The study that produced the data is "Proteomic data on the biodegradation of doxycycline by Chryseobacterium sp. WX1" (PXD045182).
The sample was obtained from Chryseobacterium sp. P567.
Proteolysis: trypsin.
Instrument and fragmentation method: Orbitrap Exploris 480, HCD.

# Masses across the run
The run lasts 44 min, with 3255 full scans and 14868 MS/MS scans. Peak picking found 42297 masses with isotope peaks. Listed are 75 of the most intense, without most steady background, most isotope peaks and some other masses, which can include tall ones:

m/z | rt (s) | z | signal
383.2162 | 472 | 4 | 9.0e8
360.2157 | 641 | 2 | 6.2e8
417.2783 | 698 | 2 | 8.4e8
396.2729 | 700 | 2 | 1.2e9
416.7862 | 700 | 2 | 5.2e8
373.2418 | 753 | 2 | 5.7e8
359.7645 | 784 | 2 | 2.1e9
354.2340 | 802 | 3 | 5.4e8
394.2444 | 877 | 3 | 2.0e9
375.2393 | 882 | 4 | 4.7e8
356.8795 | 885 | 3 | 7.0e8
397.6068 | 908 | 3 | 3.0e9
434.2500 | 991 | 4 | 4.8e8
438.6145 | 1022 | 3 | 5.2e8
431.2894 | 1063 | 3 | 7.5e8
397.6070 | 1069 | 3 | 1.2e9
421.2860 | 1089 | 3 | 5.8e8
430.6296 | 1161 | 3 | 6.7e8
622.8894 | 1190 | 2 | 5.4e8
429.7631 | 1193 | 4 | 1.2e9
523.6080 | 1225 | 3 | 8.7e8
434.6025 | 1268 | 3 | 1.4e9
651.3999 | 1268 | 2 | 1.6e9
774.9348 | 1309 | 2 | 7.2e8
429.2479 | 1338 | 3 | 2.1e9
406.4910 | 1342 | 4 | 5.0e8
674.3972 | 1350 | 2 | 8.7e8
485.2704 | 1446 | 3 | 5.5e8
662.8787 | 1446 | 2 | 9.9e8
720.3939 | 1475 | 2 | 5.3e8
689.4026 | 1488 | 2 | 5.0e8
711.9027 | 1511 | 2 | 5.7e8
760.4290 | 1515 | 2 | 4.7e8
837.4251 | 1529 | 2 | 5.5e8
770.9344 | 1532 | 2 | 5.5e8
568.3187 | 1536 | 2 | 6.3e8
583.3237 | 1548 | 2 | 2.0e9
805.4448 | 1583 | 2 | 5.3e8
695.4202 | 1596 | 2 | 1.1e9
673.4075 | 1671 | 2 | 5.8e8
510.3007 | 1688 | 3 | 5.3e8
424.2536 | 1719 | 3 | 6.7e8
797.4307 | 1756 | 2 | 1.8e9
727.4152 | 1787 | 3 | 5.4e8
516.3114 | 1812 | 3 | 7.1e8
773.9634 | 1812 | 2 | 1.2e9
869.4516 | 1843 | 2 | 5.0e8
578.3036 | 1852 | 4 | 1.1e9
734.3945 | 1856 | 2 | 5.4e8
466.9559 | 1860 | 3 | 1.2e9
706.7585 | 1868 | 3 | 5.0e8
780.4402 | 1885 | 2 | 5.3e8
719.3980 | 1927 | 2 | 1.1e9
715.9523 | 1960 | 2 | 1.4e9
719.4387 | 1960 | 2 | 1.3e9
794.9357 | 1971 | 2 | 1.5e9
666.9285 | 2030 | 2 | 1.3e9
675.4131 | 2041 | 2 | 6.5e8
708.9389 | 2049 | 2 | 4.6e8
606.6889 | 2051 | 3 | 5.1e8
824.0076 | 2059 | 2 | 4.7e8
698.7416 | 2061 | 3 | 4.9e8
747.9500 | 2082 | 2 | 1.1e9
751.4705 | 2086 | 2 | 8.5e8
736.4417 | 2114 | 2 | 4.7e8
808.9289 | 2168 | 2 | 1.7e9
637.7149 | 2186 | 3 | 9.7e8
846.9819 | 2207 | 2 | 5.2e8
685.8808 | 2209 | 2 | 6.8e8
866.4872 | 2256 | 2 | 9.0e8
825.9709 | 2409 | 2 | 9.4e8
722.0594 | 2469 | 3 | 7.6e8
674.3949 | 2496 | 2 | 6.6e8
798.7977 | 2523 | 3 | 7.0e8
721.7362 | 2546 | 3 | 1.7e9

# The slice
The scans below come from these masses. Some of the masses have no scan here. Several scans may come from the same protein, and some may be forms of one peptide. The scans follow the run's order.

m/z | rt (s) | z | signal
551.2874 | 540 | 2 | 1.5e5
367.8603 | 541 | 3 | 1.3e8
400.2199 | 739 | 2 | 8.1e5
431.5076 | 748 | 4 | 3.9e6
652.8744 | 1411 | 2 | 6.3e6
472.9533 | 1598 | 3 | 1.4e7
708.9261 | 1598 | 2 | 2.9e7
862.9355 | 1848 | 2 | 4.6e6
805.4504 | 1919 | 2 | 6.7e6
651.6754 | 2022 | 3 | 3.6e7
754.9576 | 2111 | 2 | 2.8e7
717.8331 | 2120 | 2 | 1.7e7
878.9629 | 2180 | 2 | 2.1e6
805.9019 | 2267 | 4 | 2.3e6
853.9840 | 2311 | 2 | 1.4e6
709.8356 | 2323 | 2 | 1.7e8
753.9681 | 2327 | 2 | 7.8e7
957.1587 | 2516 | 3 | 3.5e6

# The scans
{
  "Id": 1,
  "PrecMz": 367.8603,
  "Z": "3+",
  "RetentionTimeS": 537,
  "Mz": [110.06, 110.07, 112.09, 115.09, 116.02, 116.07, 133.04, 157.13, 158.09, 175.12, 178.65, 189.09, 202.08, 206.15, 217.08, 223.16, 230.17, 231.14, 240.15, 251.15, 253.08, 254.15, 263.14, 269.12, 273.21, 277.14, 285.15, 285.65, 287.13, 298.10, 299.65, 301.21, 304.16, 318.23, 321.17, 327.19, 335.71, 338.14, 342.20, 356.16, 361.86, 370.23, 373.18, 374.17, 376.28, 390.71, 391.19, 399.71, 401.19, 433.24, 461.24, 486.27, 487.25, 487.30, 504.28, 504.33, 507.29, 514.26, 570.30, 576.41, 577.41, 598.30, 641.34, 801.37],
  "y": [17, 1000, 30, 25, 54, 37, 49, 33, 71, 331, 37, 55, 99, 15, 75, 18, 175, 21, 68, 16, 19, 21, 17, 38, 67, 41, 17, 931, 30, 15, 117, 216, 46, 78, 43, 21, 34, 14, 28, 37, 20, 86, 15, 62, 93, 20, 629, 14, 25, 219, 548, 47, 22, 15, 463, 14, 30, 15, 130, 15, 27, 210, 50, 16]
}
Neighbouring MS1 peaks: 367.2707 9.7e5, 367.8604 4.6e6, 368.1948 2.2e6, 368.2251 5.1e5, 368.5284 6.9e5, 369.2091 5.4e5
ID: [+229.1629]-AC[+57.0215]HLSER
Probability: 99%
From: Biotin carboxylase (accC, A0A1Z3W569, Chryseobacterium indologenes)
Assigned peaks: immonium H (110.07); y3 (391.19); b2 (461.24); y4 (504.28); y1 (175.12); a2 (433.24); b1 (301.21); b3 (598.30); intact tag (230.17); a3 (570.30); b3++ (299.65); int SE (217.08); y1-NH3 (158.09); a1 (273.21); y3-NH3 (374.17); int SE-CO (189.09); y5 (641.34); immonium C(cam) (133.04); y4-H2O (486.27); y2 (304.16); y5++ (321.17); y2-NH3 (287.13); immonium R-NH3 (112.09); y6++ (401.19); y4-NH3 (487.25); p-H2O+++ (361.86); b5-H2O++ (390.71); int HL-CO (223.16); y6 (801.37); int HL (251.15); int C[+57.0215]H (298.10); y3-H2O (373.18); b5++ (399.71)

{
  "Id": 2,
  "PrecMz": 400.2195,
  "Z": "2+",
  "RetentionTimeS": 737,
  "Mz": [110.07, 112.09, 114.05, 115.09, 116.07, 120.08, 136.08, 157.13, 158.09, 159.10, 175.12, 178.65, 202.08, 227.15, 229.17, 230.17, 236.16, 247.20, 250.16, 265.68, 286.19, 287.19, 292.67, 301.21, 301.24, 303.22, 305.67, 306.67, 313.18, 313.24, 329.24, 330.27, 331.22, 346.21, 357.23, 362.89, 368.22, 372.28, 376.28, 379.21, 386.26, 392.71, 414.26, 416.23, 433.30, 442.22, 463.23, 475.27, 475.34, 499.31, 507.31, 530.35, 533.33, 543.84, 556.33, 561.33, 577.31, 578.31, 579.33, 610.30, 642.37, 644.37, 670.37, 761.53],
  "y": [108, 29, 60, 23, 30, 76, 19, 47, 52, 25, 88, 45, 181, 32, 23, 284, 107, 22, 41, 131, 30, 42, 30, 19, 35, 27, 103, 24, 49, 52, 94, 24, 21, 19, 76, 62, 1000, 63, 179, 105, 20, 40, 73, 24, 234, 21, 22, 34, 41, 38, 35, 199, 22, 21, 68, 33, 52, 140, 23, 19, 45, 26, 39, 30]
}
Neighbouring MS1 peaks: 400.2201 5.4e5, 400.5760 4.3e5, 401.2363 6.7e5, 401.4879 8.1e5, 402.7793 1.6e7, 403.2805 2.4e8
ID: not identified

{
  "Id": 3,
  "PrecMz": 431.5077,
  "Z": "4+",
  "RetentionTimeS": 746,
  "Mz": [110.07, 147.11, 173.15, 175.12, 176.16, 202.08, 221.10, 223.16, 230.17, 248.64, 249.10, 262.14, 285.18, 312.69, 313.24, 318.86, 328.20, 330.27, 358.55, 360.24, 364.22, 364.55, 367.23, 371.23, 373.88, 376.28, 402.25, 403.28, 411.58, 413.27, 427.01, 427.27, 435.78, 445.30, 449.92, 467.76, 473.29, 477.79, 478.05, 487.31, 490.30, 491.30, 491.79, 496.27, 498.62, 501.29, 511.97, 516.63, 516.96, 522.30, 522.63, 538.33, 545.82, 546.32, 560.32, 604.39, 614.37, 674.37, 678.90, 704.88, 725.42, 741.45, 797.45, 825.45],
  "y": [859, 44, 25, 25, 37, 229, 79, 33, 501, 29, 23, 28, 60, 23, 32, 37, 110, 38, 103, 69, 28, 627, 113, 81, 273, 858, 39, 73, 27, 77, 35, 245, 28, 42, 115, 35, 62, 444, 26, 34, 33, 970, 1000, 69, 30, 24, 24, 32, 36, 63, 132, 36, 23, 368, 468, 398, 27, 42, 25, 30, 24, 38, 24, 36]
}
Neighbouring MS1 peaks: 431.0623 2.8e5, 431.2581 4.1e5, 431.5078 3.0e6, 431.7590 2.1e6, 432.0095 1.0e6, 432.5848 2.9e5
ID: [+229.1629]-HEK[+229.1629]EHLDK[+229.1629]
Probability: 99%
From: Aminotransferase class I/II-fold pyridoxal phosphate-dependent enzyme (EU348_21135, A0A411DT26, Chryseobacterium indologenes)
Assigned peaks: b4++ (491.79); y2 (491.30); immonium H (110.07); y1 (376.28); intact tag (230.17); b5++ (560.32); y3 (604.39); b5+++ (373.88); b3++ (427.27); b7+++ (449.92); b1 (367.23); b4+++ (328.20); y4++ (371.23); b2 (496.27); y2-H2O (473.29); b3+++ (285.18); b7++ (674.37); y4 (741.45); p-H2O++++ (427.01); int EK[+229.1629] (487.31); b2++ (248.64); b6+++ (411.58); y6++ (614.37); y7++ (678.90)

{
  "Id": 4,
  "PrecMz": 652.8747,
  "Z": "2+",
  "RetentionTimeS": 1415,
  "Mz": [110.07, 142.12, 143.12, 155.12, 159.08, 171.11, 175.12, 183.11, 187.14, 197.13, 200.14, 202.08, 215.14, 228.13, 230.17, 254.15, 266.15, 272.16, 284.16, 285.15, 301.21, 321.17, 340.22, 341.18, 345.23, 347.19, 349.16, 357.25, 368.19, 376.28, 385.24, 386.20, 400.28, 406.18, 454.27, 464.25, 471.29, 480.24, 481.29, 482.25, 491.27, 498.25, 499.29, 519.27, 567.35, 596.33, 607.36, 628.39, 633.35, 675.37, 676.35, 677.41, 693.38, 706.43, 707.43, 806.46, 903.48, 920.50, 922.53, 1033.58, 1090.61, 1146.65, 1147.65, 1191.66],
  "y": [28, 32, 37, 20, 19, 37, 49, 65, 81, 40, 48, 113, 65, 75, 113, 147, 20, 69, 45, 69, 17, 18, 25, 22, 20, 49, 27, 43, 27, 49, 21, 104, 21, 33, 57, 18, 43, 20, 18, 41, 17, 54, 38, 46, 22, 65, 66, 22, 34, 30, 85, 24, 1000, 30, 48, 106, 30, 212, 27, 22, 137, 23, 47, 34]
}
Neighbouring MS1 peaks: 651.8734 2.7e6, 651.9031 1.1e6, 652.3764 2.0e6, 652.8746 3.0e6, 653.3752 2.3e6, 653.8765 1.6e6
ID: ITGLNIPGGHGIR
Probability: 99%
From: Biotin carboxylase (accC, A0A1Z3W569, Chryseobacterium indologenes)
Assigned peaks: y7 (693.38); y9 (920.50); b3-H2O (254.15); y11 (1090.61); y8 (806.46); int TGLN (386.20); y7-NH3 (676.35); a2 (187.14); int LN (228.13); b3 (272.16); int GLN (285.15); y6 (596.33); b2 (215.14); y1 (175.12); y7++ (347.19); int LN-CO (200.14); int PGGHGI (519.27); a5 (471.29); a4 (357.25); b2-H2O (197.13); b5 (499.29); int GL (171.11); int GL-CO (143.12); y12 (1191.66); int PGGHG (406.18); y9-NH3 (903.48); immonium H (110.07); int PGGH (349.16); y10 (1033.58); b4 (385.24); y3 (345.23); int TG (159.08)

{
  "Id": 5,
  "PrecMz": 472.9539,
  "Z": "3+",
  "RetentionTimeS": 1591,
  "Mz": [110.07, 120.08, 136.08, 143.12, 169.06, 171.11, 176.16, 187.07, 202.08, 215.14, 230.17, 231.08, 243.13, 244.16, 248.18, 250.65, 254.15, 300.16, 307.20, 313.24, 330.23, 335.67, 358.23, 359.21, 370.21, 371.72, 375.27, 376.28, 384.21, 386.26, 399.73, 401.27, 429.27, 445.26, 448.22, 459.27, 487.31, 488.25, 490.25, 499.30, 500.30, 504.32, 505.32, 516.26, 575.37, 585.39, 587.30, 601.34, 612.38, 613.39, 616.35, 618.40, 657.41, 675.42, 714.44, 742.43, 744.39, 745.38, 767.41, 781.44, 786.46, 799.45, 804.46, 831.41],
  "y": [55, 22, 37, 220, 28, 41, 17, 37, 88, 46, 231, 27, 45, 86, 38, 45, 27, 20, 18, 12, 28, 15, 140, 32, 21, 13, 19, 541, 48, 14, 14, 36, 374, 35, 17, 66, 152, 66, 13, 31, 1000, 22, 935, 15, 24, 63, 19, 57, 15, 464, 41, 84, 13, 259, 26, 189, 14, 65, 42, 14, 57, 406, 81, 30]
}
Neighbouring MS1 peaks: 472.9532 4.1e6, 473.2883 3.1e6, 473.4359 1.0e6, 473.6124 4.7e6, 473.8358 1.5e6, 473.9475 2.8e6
ID: [+229.1629]-QAAIEGIEK[+229.1629]
Probability: 99%
From: Aminotransferase class I/II-fold pyridoxal phosphate-dependent enzyme (EU348_21135, A0A411DT26, Chryseobacterium indologenes)
Assigned peaks: b3 (500.30); y2 (505.32); y1 (376.28); b4 (613.39); b6 (799.45); b2 (429.27); y4 (675.42); intact tag (230.17); int GI-CO (143.12); b5 (742.43); y2-H2O (487.31); b1 (358.23); y2-H2O++ (244.16); y3 (618.40); y5 (804.46); a4 (585.39); y5-H2O (786.46); int IE-CO (215.14); int IE (243.13); int GI (171.11); int EG (187.07); a2 (401.27); int EG-H2O (169.06); a1 (330.23); a5 (714.44); int IEG (300.16); b6-H2O (781.44); y4-H2O (657.41)

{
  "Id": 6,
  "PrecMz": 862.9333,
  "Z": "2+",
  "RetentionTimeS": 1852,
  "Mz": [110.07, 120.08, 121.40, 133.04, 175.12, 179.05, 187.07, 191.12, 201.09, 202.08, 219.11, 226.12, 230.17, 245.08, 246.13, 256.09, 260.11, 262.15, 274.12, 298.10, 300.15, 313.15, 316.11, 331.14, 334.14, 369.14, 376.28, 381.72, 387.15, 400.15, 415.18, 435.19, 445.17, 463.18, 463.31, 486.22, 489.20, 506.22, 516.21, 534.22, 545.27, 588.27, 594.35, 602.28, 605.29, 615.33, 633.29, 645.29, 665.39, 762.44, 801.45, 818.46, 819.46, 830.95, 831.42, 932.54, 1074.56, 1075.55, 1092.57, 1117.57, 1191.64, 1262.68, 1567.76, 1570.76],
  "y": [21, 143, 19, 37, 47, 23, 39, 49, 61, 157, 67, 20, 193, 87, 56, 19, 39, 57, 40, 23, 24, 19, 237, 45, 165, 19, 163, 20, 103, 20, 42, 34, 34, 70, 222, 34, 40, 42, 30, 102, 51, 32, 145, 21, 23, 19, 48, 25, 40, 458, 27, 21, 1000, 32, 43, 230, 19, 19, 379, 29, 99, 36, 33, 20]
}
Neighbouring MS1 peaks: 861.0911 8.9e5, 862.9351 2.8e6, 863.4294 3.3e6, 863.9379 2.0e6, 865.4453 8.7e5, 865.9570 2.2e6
ID: FADEAVC[+57.0215]IGPAMSK[+229.1629]
Probability: 99%
From: Biotin carboxylase (accC, A0A1Z3W569, Chryseobacterium indologenes)
Assigned peaks: y6 (819.46); y5 (762.44); y8 (1092.57); int ADE (316.11); y7 (932.54); y2 (463.31); intact tag (230.17); b3 (334.14); y1 (376.28); y3 (594.35); immonium F (120.08); int ADEA (387.15); b5 (534.22); y9 (1191.64); int DE (245.08); b4 (463.18); b2 (219.11); int EA (201.09); int C[+57.0215]I-CO (246.13); a2 (191.12); b6 (633.29); int AVC[+57.0215] (331.14); a5 (506.22); int DEAV (415.18); y4 (665.39); int C[+57.0215]I (274.12); int VC[+57.0215] (260.11); int AD (187.07); immonium C(cam) (133.04); y10 (1262.68); b4-H2O (445.17); a4 (435.19); b5-H2O (516.21); y6-H2O (801.45); int EAV (300.15); int ADE-H2O (298.10); a6 (605.29); int GPA (226.12); y8-H2O (1074.56); y8-NH3 (1075.55)

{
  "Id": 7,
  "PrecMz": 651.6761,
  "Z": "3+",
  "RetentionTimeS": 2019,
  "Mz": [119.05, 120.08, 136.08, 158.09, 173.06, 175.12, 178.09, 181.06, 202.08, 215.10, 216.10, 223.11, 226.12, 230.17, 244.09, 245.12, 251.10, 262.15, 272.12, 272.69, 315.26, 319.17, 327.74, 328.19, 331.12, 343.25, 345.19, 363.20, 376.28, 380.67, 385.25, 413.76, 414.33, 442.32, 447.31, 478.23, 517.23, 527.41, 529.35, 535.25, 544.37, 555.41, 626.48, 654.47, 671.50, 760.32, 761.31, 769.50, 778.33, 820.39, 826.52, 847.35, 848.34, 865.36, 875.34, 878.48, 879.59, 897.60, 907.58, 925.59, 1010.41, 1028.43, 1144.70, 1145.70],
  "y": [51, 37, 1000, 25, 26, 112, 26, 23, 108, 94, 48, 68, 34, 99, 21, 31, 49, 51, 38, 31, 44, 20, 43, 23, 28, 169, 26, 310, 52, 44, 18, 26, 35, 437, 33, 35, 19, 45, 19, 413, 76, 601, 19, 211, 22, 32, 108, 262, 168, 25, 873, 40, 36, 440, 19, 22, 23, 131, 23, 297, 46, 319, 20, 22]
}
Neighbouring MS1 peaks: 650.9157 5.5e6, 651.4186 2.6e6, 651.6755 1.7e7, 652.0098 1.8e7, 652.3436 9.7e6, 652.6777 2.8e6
ID: [+229.1629]-LVIVDGVYSQDGDTSR
Probability: 99%
From: Aminotransferase class I/II-fold pyridoxal phosphate-dependent enzyme (EU348_21135, A0A411DT26, Chryseobacterium indologenes)
Assigned peaks: immonium Y (136.08); b6 (826.52); b3 (555.41); y8 (865.36); b2 (442.32); y5 (535.25); y9 (1028.43); y3 (363.20); b7 (925.59); b5 (769.50); b4 (654.47); b1 (343.25); y7 (778.33); a7 (897.60); y1 (175.12); y7-NH3 (761.31); intact tag (230.17); int VD (215.10); int YS-CO (223.11); y2 (262.15); int YS (251.10); int SQ (216.10); y9-H2O (1010.41); a3 (527.41); a1 (315.26); y7-H2O++ (380.67); y8-H2O (847.35); int VDG (272.12); y8-NH3 (848.34); a2 (414.33); y4 (478.23); y7-H2O (760.32); y2-NH3 (245.12); int SQD (331.12); y3-H2O (345.19); int DG (173.06); y1-NH3 (158.09); int IVD (328.19); b7-H2O (907.58); int QD (244.09); a4 (626.48); y5-H2O (517.23)

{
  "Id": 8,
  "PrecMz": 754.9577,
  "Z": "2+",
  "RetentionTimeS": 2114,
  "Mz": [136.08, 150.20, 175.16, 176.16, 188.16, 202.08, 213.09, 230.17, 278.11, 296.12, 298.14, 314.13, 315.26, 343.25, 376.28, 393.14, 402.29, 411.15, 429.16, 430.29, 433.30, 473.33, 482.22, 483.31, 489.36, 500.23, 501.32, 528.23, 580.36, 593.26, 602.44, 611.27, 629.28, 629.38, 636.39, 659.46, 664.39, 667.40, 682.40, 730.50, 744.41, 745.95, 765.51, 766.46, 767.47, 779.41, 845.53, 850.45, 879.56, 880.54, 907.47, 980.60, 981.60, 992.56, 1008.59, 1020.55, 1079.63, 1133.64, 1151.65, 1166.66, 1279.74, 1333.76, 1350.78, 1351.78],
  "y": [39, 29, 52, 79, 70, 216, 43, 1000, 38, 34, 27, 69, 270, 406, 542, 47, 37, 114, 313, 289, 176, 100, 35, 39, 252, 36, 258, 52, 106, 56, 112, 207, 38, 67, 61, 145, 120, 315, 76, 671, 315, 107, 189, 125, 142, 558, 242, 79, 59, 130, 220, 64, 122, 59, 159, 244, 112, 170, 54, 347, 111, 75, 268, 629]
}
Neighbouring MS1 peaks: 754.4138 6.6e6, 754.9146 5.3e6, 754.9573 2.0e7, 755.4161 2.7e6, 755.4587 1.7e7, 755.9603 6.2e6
ID: [+229.1629]-ISAQDYLLK[+229.1629]
Probability: 99%
From: GNAT family N-acetyltransferase (EU348_19635, A0A411DSB5, Chryseobacterium indologenes)
Assigned peaks: intact tag (230.17); y1 (376.28); b1 (343.25); y8 (1166.66); b5 (744.41); b2 (430.29); a1 (315.26); b3 (501.32); y2 (489.36); b7 (1020.55); b6 (907.47); y4 (765.51); b8 (1133.64); y6 (1008.59); y5 (880.54); y7 (1079.63); y3 (602.44); p-H2O++ (745.95); a3 (473.33); b4 (629.38); a7 (992.56); immonium Y (136.08); b3-H2O (483.31); a2 (402.29)

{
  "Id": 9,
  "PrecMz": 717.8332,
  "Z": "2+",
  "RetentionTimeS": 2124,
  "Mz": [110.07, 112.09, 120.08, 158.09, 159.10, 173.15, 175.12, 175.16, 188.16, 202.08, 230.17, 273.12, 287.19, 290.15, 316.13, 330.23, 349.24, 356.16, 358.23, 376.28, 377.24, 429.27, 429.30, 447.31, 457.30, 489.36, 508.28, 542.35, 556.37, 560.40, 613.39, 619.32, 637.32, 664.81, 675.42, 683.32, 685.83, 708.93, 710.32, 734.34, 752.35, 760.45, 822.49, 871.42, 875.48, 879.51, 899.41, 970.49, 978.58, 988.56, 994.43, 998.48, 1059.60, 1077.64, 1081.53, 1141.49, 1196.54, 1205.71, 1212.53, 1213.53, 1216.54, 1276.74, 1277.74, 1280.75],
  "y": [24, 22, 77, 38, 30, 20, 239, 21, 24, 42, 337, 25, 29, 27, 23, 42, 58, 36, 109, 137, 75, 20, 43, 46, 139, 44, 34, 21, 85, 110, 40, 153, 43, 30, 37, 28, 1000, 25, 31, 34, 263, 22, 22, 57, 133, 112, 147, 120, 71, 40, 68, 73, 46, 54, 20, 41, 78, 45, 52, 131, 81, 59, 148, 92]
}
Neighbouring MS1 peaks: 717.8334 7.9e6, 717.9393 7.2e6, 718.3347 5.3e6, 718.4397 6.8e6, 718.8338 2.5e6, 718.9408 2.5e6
ID: [+229.1629]-FMEDFVM[+15.9949]DR
Probability: 99%
From: Biotin carboxylase (accC, A0A1Z3W569, Chryseobacterium indologenes)
Assigned peaks: p-CH4SO++ (685.83); intact tag (230.17); b4 (752.35); y1 (175.12); y5-CH4SO (619.32); b5 (899.41); a6 (970.49); b8-CH4SO (1196.54); immonium F (120.08); b1 (377.24); b6 (998.48); y8-CH4SO (994.43); a1 (349.24); a5 (871.42); b3 (637.32); y1-NH3 (158.09); b2 (508.28); b4-H2O (734.34); y5 (683.32); y2 (290.15); y2-NH3 (273.12); immonium R-NH3 (112.09); b7-CH4SO (1081.53)

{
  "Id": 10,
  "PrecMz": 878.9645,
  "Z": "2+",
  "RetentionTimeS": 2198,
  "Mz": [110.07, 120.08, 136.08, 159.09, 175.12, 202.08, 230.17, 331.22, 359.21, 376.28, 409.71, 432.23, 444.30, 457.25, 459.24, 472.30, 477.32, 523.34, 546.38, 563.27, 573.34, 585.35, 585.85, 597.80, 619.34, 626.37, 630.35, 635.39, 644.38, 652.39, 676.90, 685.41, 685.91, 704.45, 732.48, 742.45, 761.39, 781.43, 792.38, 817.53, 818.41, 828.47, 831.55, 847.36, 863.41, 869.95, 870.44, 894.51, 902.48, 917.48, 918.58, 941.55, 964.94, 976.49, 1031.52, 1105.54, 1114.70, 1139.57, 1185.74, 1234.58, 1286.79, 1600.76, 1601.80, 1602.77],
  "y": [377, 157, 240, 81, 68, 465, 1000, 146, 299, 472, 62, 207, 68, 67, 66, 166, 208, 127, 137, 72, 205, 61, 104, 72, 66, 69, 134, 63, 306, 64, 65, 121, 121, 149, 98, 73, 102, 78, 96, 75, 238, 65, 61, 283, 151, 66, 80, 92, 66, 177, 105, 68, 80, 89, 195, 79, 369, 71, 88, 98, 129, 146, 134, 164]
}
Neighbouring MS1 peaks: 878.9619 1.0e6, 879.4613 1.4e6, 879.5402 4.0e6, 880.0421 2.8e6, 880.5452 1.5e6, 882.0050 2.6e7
ID: [+229.1629]-SDMTQAIEEFK[+229.1629]
Probability: 99%
From: Alpha/beta hydrolase (EU348_07120, A0A411DL30, Chryseobacterium indologenes)
Assigned peaks: intact tag (230.17); y1 (376.28); b2 (432.23); immonium F (120.08); b6 (863.41); y2 (523.34); b9 (1234.58); b5 (792.38); y5 (894.51); b7 (976.49); p-NH3++ (870.44); b8 (1105.54); y4 (781.43); b3 (563.27); p-H2O++ (869.95); y3 (652.39)

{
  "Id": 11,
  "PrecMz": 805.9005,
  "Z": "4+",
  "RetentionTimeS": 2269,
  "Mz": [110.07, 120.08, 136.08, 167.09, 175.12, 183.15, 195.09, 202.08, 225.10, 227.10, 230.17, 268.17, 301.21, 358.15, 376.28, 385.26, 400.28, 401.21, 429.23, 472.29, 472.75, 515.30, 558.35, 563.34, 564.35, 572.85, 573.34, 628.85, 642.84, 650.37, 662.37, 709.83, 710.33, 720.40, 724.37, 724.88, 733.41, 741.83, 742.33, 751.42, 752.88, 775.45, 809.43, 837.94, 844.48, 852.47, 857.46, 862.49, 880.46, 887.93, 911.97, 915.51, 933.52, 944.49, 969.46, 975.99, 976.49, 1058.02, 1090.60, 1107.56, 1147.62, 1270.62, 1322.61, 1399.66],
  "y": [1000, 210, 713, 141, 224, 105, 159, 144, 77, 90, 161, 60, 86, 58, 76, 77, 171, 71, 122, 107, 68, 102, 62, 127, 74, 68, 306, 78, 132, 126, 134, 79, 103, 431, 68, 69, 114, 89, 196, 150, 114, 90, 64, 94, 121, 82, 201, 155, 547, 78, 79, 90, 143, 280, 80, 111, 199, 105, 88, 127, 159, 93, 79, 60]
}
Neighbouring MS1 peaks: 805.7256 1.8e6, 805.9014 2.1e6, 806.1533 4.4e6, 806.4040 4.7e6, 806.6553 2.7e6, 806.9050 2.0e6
ID: [+229.1629]-AVYSTEPIGHYGLGFEYYSHFTSPIR
Probability: 99%
From: Ribonuclease R (rnr, A0AAD0YXZ3, Chryseobacterium indologenes)
Assigned peaks: immonium H (110.07); immonium Y (136.08); b6 (880.46); y6 (720.40); y5 (573.34); y8 (944.49); y1 (175.12); immonium F (120.08); y7 (857.46); b16++ isotope (976.49); b2 (400.28); intact tag (230.17); b9 (1147.62); int GH (195.09); b5 (751.42); int GH-CO (167.09); b10++ (642.84); b3 (563.34); y9 (1107.56); b4 (650.37); y7++ (429.23); b5-H2O (733.41); b12++ (752.88); b16++ (975.99); y4 (472.29); b14++ (837.94); y10 (1270.62); int EP (227.10); b8 (1090.60); b1 (301.21); a6 (852.47); int SH (225.10); y3 (385.26); b11++ isotope (724.88); y8++ (472.75); b11++ (724.37); b13++ (809.43); int PIG (268.17); y11 (1399.66); int GHY (358.15)

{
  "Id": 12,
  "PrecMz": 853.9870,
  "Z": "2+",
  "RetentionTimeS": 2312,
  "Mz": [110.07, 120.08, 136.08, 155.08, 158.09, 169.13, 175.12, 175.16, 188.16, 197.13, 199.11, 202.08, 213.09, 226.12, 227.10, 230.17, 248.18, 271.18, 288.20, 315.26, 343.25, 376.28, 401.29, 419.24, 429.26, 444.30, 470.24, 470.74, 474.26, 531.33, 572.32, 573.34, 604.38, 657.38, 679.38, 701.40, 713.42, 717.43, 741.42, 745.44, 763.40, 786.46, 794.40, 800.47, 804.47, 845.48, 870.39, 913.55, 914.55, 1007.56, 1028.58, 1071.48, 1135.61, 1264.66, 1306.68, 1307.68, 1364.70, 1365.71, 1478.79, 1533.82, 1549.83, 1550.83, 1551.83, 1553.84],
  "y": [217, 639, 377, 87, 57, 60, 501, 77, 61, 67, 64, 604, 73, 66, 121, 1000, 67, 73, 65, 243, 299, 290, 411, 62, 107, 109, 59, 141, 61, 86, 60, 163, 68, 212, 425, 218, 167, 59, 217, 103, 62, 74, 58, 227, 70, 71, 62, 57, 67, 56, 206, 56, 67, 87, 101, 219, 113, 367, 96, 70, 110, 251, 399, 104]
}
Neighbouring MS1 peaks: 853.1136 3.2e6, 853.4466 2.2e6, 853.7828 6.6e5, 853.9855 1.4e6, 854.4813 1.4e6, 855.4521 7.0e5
ID: [+229.1629]-ITEQVIDYDLIR
Probability: 90%
From: Biotin carboxylase (accC, A0A1Z3W569, Chryseobacterium indologenes)
Assigned peaks: intact tag (230.17); y1 (175.12); y5 (679.38); y3 (401.29); immonium Y (136.08); b1 (343.25); a1 (315.26); b5 (800.47); b4 (701.40); b7 (1028.58); b3 (573.34); y11 (1364.70); b2 (444.30); b9 (1306.68); y2-NH3 (271.18); y2 (288.20); y6 (794.40); b6 (913.55); y1-NH3 (158.09)

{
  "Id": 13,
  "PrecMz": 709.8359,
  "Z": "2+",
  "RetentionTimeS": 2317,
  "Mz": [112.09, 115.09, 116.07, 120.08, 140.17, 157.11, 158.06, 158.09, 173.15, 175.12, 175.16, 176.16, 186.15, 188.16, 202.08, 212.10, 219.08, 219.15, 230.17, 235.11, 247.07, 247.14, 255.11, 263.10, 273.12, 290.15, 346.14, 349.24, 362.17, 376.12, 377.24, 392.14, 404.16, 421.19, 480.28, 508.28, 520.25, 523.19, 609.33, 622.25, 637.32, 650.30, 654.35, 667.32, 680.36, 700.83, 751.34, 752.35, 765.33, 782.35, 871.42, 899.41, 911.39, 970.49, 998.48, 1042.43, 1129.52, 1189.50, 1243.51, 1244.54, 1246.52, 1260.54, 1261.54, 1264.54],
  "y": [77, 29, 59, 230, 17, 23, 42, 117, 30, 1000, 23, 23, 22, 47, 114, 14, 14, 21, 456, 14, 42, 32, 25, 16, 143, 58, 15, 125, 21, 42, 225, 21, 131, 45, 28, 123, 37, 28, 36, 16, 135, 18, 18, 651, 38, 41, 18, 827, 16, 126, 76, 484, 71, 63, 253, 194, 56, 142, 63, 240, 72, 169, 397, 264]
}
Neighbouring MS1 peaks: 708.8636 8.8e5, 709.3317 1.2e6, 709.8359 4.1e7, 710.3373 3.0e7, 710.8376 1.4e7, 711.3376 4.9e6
Compared with scan 9, the neutral mass is about 15.99 Da lighter. Recurring here: scan 9's b1, b2, b3, b4, b5, b6, y1 and y2. Moved by the same mass: scan 9's y5 to 667.32.
ID: [+229.1629]-FMEDFVMDR
Probability: 99%
From: Biotin carboxylase (accC, A0A1Z3W569, Chryseobacterium indologenes)
Assigned peaks: y1 (175.12); b4 (752.35); y5 (667.32); b5 (899.41); intact tag (230.17); b6 (998.48); b8 (1244.54); immonium F (120.08); b1 (377.24); y8 (1042.43); y2-NH3 (273.12); b3 (637.32); y3-NH3 (404.16); y6 (782.35); a1 (349.24); b2 (508.28); y1-NH3 (158.09); immonium R-NH3 (112.09); a5 (871.42); y7 (911.39); a6 (970.49); y2 (290.15); b7 (1129.52); y3 (421.19); int MED (376.12); int MD (247.07); p-H2O++ (700.83); y4 (520.25); a3 (609.33); int FV (247.14); int MEDF (523.19); a2 (480.28); y1-H2O (157.11); int EDF (392.14); int DFV (362.17); int FV-CO (219.15); y5-NH3 (650.30); int DF (263.10); y6-NH3 (765.33); int VMD (346.14); int DF-CO (235.11); int MD-CO (219.08)

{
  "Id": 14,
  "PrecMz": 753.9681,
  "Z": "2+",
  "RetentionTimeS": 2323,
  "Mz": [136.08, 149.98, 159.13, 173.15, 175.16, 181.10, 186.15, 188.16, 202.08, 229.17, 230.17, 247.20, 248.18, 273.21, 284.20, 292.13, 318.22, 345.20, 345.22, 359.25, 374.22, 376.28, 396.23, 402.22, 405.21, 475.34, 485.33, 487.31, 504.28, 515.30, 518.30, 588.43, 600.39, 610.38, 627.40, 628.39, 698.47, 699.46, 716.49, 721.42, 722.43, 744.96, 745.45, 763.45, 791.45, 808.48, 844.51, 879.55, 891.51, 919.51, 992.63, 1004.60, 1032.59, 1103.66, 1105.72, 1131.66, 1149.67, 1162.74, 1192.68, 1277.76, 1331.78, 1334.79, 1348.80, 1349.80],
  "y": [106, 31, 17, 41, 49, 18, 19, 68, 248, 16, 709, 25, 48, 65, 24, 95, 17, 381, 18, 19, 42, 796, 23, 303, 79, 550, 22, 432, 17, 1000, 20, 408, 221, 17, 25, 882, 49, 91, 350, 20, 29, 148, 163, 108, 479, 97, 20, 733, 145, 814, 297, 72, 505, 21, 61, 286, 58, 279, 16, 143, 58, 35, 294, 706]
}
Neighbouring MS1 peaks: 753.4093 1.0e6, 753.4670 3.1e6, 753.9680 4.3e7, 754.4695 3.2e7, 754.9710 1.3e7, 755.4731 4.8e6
ID: [+229.1629]-DGLIYQIVK[+229.1629]
Probability: 99%
From: DUF3822 family protein (EG352_18880, A0A1Z3W803, Chryseobacterium indologenes)
Assigned peaks: b3 (515.30); b4 (628.39); b6 (919.51); y1 (376.28); y5 (879.55); intact tag (230.17); y2 (475.34); b7 (1032.59); b5 (791.45); a3 (487.31); y3 (588.43); b1 (345.20); y4 (716.49); b2 (402.22); y6 (992.63); b8 (1131.66); y8 (1162.74); a4 (600.39); p-NH3++ (745.45); p-H2O++ (744.96); a6 (891.51); a5 (763.45); immonium Y (136.08); int YQ (292.13); y4-NH3 (699.46); int IYQ (405.21); a7 (1004.60); y7 (1105.72); y4-H2O (698.47); a2 (374.22); int GLI (284.20); a8 (1103.66); int LIYQ (518.30); y1-NH3 (359.25); b4-H2O (610.38); int YQIV (504.28)

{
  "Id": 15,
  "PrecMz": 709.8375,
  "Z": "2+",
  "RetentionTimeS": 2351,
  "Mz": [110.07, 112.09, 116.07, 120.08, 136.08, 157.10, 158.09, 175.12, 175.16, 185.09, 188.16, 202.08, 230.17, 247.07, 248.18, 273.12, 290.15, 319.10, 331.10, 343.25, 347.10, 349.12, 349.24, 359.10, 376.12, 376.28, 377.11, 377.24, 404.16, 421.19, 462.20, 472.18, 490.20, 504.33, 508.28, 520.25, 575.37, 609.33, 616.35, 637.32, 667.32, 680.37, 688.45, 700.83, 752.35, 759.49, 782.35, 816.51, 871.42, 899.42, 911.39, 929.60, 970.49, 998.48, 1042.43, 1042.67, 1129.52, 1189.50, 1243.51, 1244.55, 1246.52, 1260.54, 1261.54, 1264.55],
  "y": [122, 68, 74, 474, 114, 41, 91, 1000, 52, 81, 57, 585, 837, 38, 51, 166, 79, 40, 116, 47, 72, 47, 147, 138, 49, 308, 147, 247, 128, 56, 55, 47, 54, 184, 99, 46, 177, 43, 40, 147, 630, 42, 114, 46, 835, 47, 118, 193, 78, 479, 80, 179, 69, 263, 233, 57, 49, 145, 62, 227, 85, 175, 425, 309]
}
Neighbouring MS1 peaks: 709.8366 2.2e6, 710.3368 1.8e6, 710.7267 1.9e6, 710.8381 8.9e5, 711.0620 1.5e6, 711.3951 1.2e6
Same precursor as scan 13. Recurring here: scan 13's y1, y2, y3, y4, y5, y6, y7 and y8.
ID: [+229.1629]-FMEDFVMDR
Probability: 99%
From: Biotin carboxylase (accC, A0A1Z3W569, Chryseobacterium indologenes)
Assigned peaks: y1 (175.12); intact tag (230.17); b4 (752.35); y5 (667.32); b5 (899.42); immonium F (120.08); b6 (998.48); b1 (377.24); y8 (1042.43); b8 (1244.55); y2-NH3 (273.12); b3 (637.32); a1 (349.24); y3-NH3 (404.16); y6 (782.35); b2 (508.28); y1-NH3 (158.09); y7 (911.39); y2 (290.15); a5 (871.42); a6 (970.49); immonium R-NH3 (112.09); y3 (421.19); int MED (376.12); b7 (1129.52); y4 (520.25); p-H2O++ (700.83); a3 (609.33); int MD (247.07)

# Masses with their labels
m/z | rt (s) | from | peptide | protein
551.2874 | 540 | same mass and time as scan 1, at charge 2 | [+229.1629]-AC[+57.0215]HLSER | accC
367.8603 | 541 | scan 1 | [+229.1629]-AC[+57.0215]HLSER | accC
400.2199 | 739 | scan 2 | no label | -
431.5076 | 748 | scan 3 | [+229.1629]-HEK[+229.1629]EHLDK[+229.1629] | Aminotransferase class I/II-fold pyridoxal phosphate-dependent enzyme (A0A411DT26)
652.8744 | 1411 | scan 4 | ITGLNIPGGHGIR | accC
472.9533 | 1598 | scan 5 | [+229.1629]-QAAIEGIEK[+229.1629] | Aminotransferase class I/II-fold pyridoxal phosphate-dependent enzyme (A0A411DT26)
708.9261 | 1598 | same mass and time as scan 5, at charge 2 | [+229.1629]-QAAIEGIEK[+229.1629] | Aminotransferase class I/II-fold pyridoxal phosphate-dependent enzyme (A0A411DT26)
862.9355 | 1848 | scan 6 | FADEAVC[+57.0215]IGPAMSK[+229.1629] | accC
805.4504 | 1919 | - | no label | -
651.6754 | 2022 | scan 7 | [+229.1629]-LVIVDGVYSQDGDTSR | Aminotransferase class I/II-fold pyridoxal phosphate-dependent enzyme (A0A411DT26)
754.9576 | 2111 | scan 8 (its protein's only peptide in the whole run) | [+229.1629]-ISAQDYLLK[+229.1629] | GNAT family N-acetyltransferase (A0A411DSB5) (rests on one peptide)
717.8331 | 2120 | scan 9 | [+229.1629]-FMEDFVM[+15.9949]DR | accC
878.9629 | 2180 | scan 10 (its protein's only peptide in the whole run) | [+229.1629]-SDMTQAIEEFK[+229.1629] | Alpha/beta hydrolase (A0A411DL30) (rests on one peptide)
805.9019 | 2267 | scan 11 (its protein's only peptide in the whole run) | [+229.1629]-AVYSTEPIGHYGLGFEYYSHFTSPIR | rnr (rests on one peptide)
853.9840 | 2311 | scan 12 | [+229.1629]-ITEQVIDYDLIR | accC
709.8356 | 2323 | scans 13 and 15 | [+229.1629]-FMEDFVMDR | accC
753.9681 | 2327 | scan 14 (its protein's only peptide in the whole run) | [+229.1629]-DGLIYQIVK[+229.1629] | DUF3822 family protein (A0A1Z3W803) (rests on one peptide)
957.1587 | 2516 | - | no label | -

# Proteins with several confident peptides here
- Scans 1, 4, 6, 9, 12, 13 and 15: 5 peptides of Biotin carboxylase (accC, A0A1Z3W569, Chryseobacterium indologenes). These scans cover residues 44-57, 221-227, 299-310, 353-365 and 438-446 of its 451 residues.
- Scans 3, 5 and 7: 3 peptides of Aminotransferase class I/II-fold pyridoxal phosphate-dependent enzyme (EU348_21135, A0A411DT26, Chryseobacterium indologenes). These scans cover residues 85-93, 198-213 and 394-401 of its 418 residues.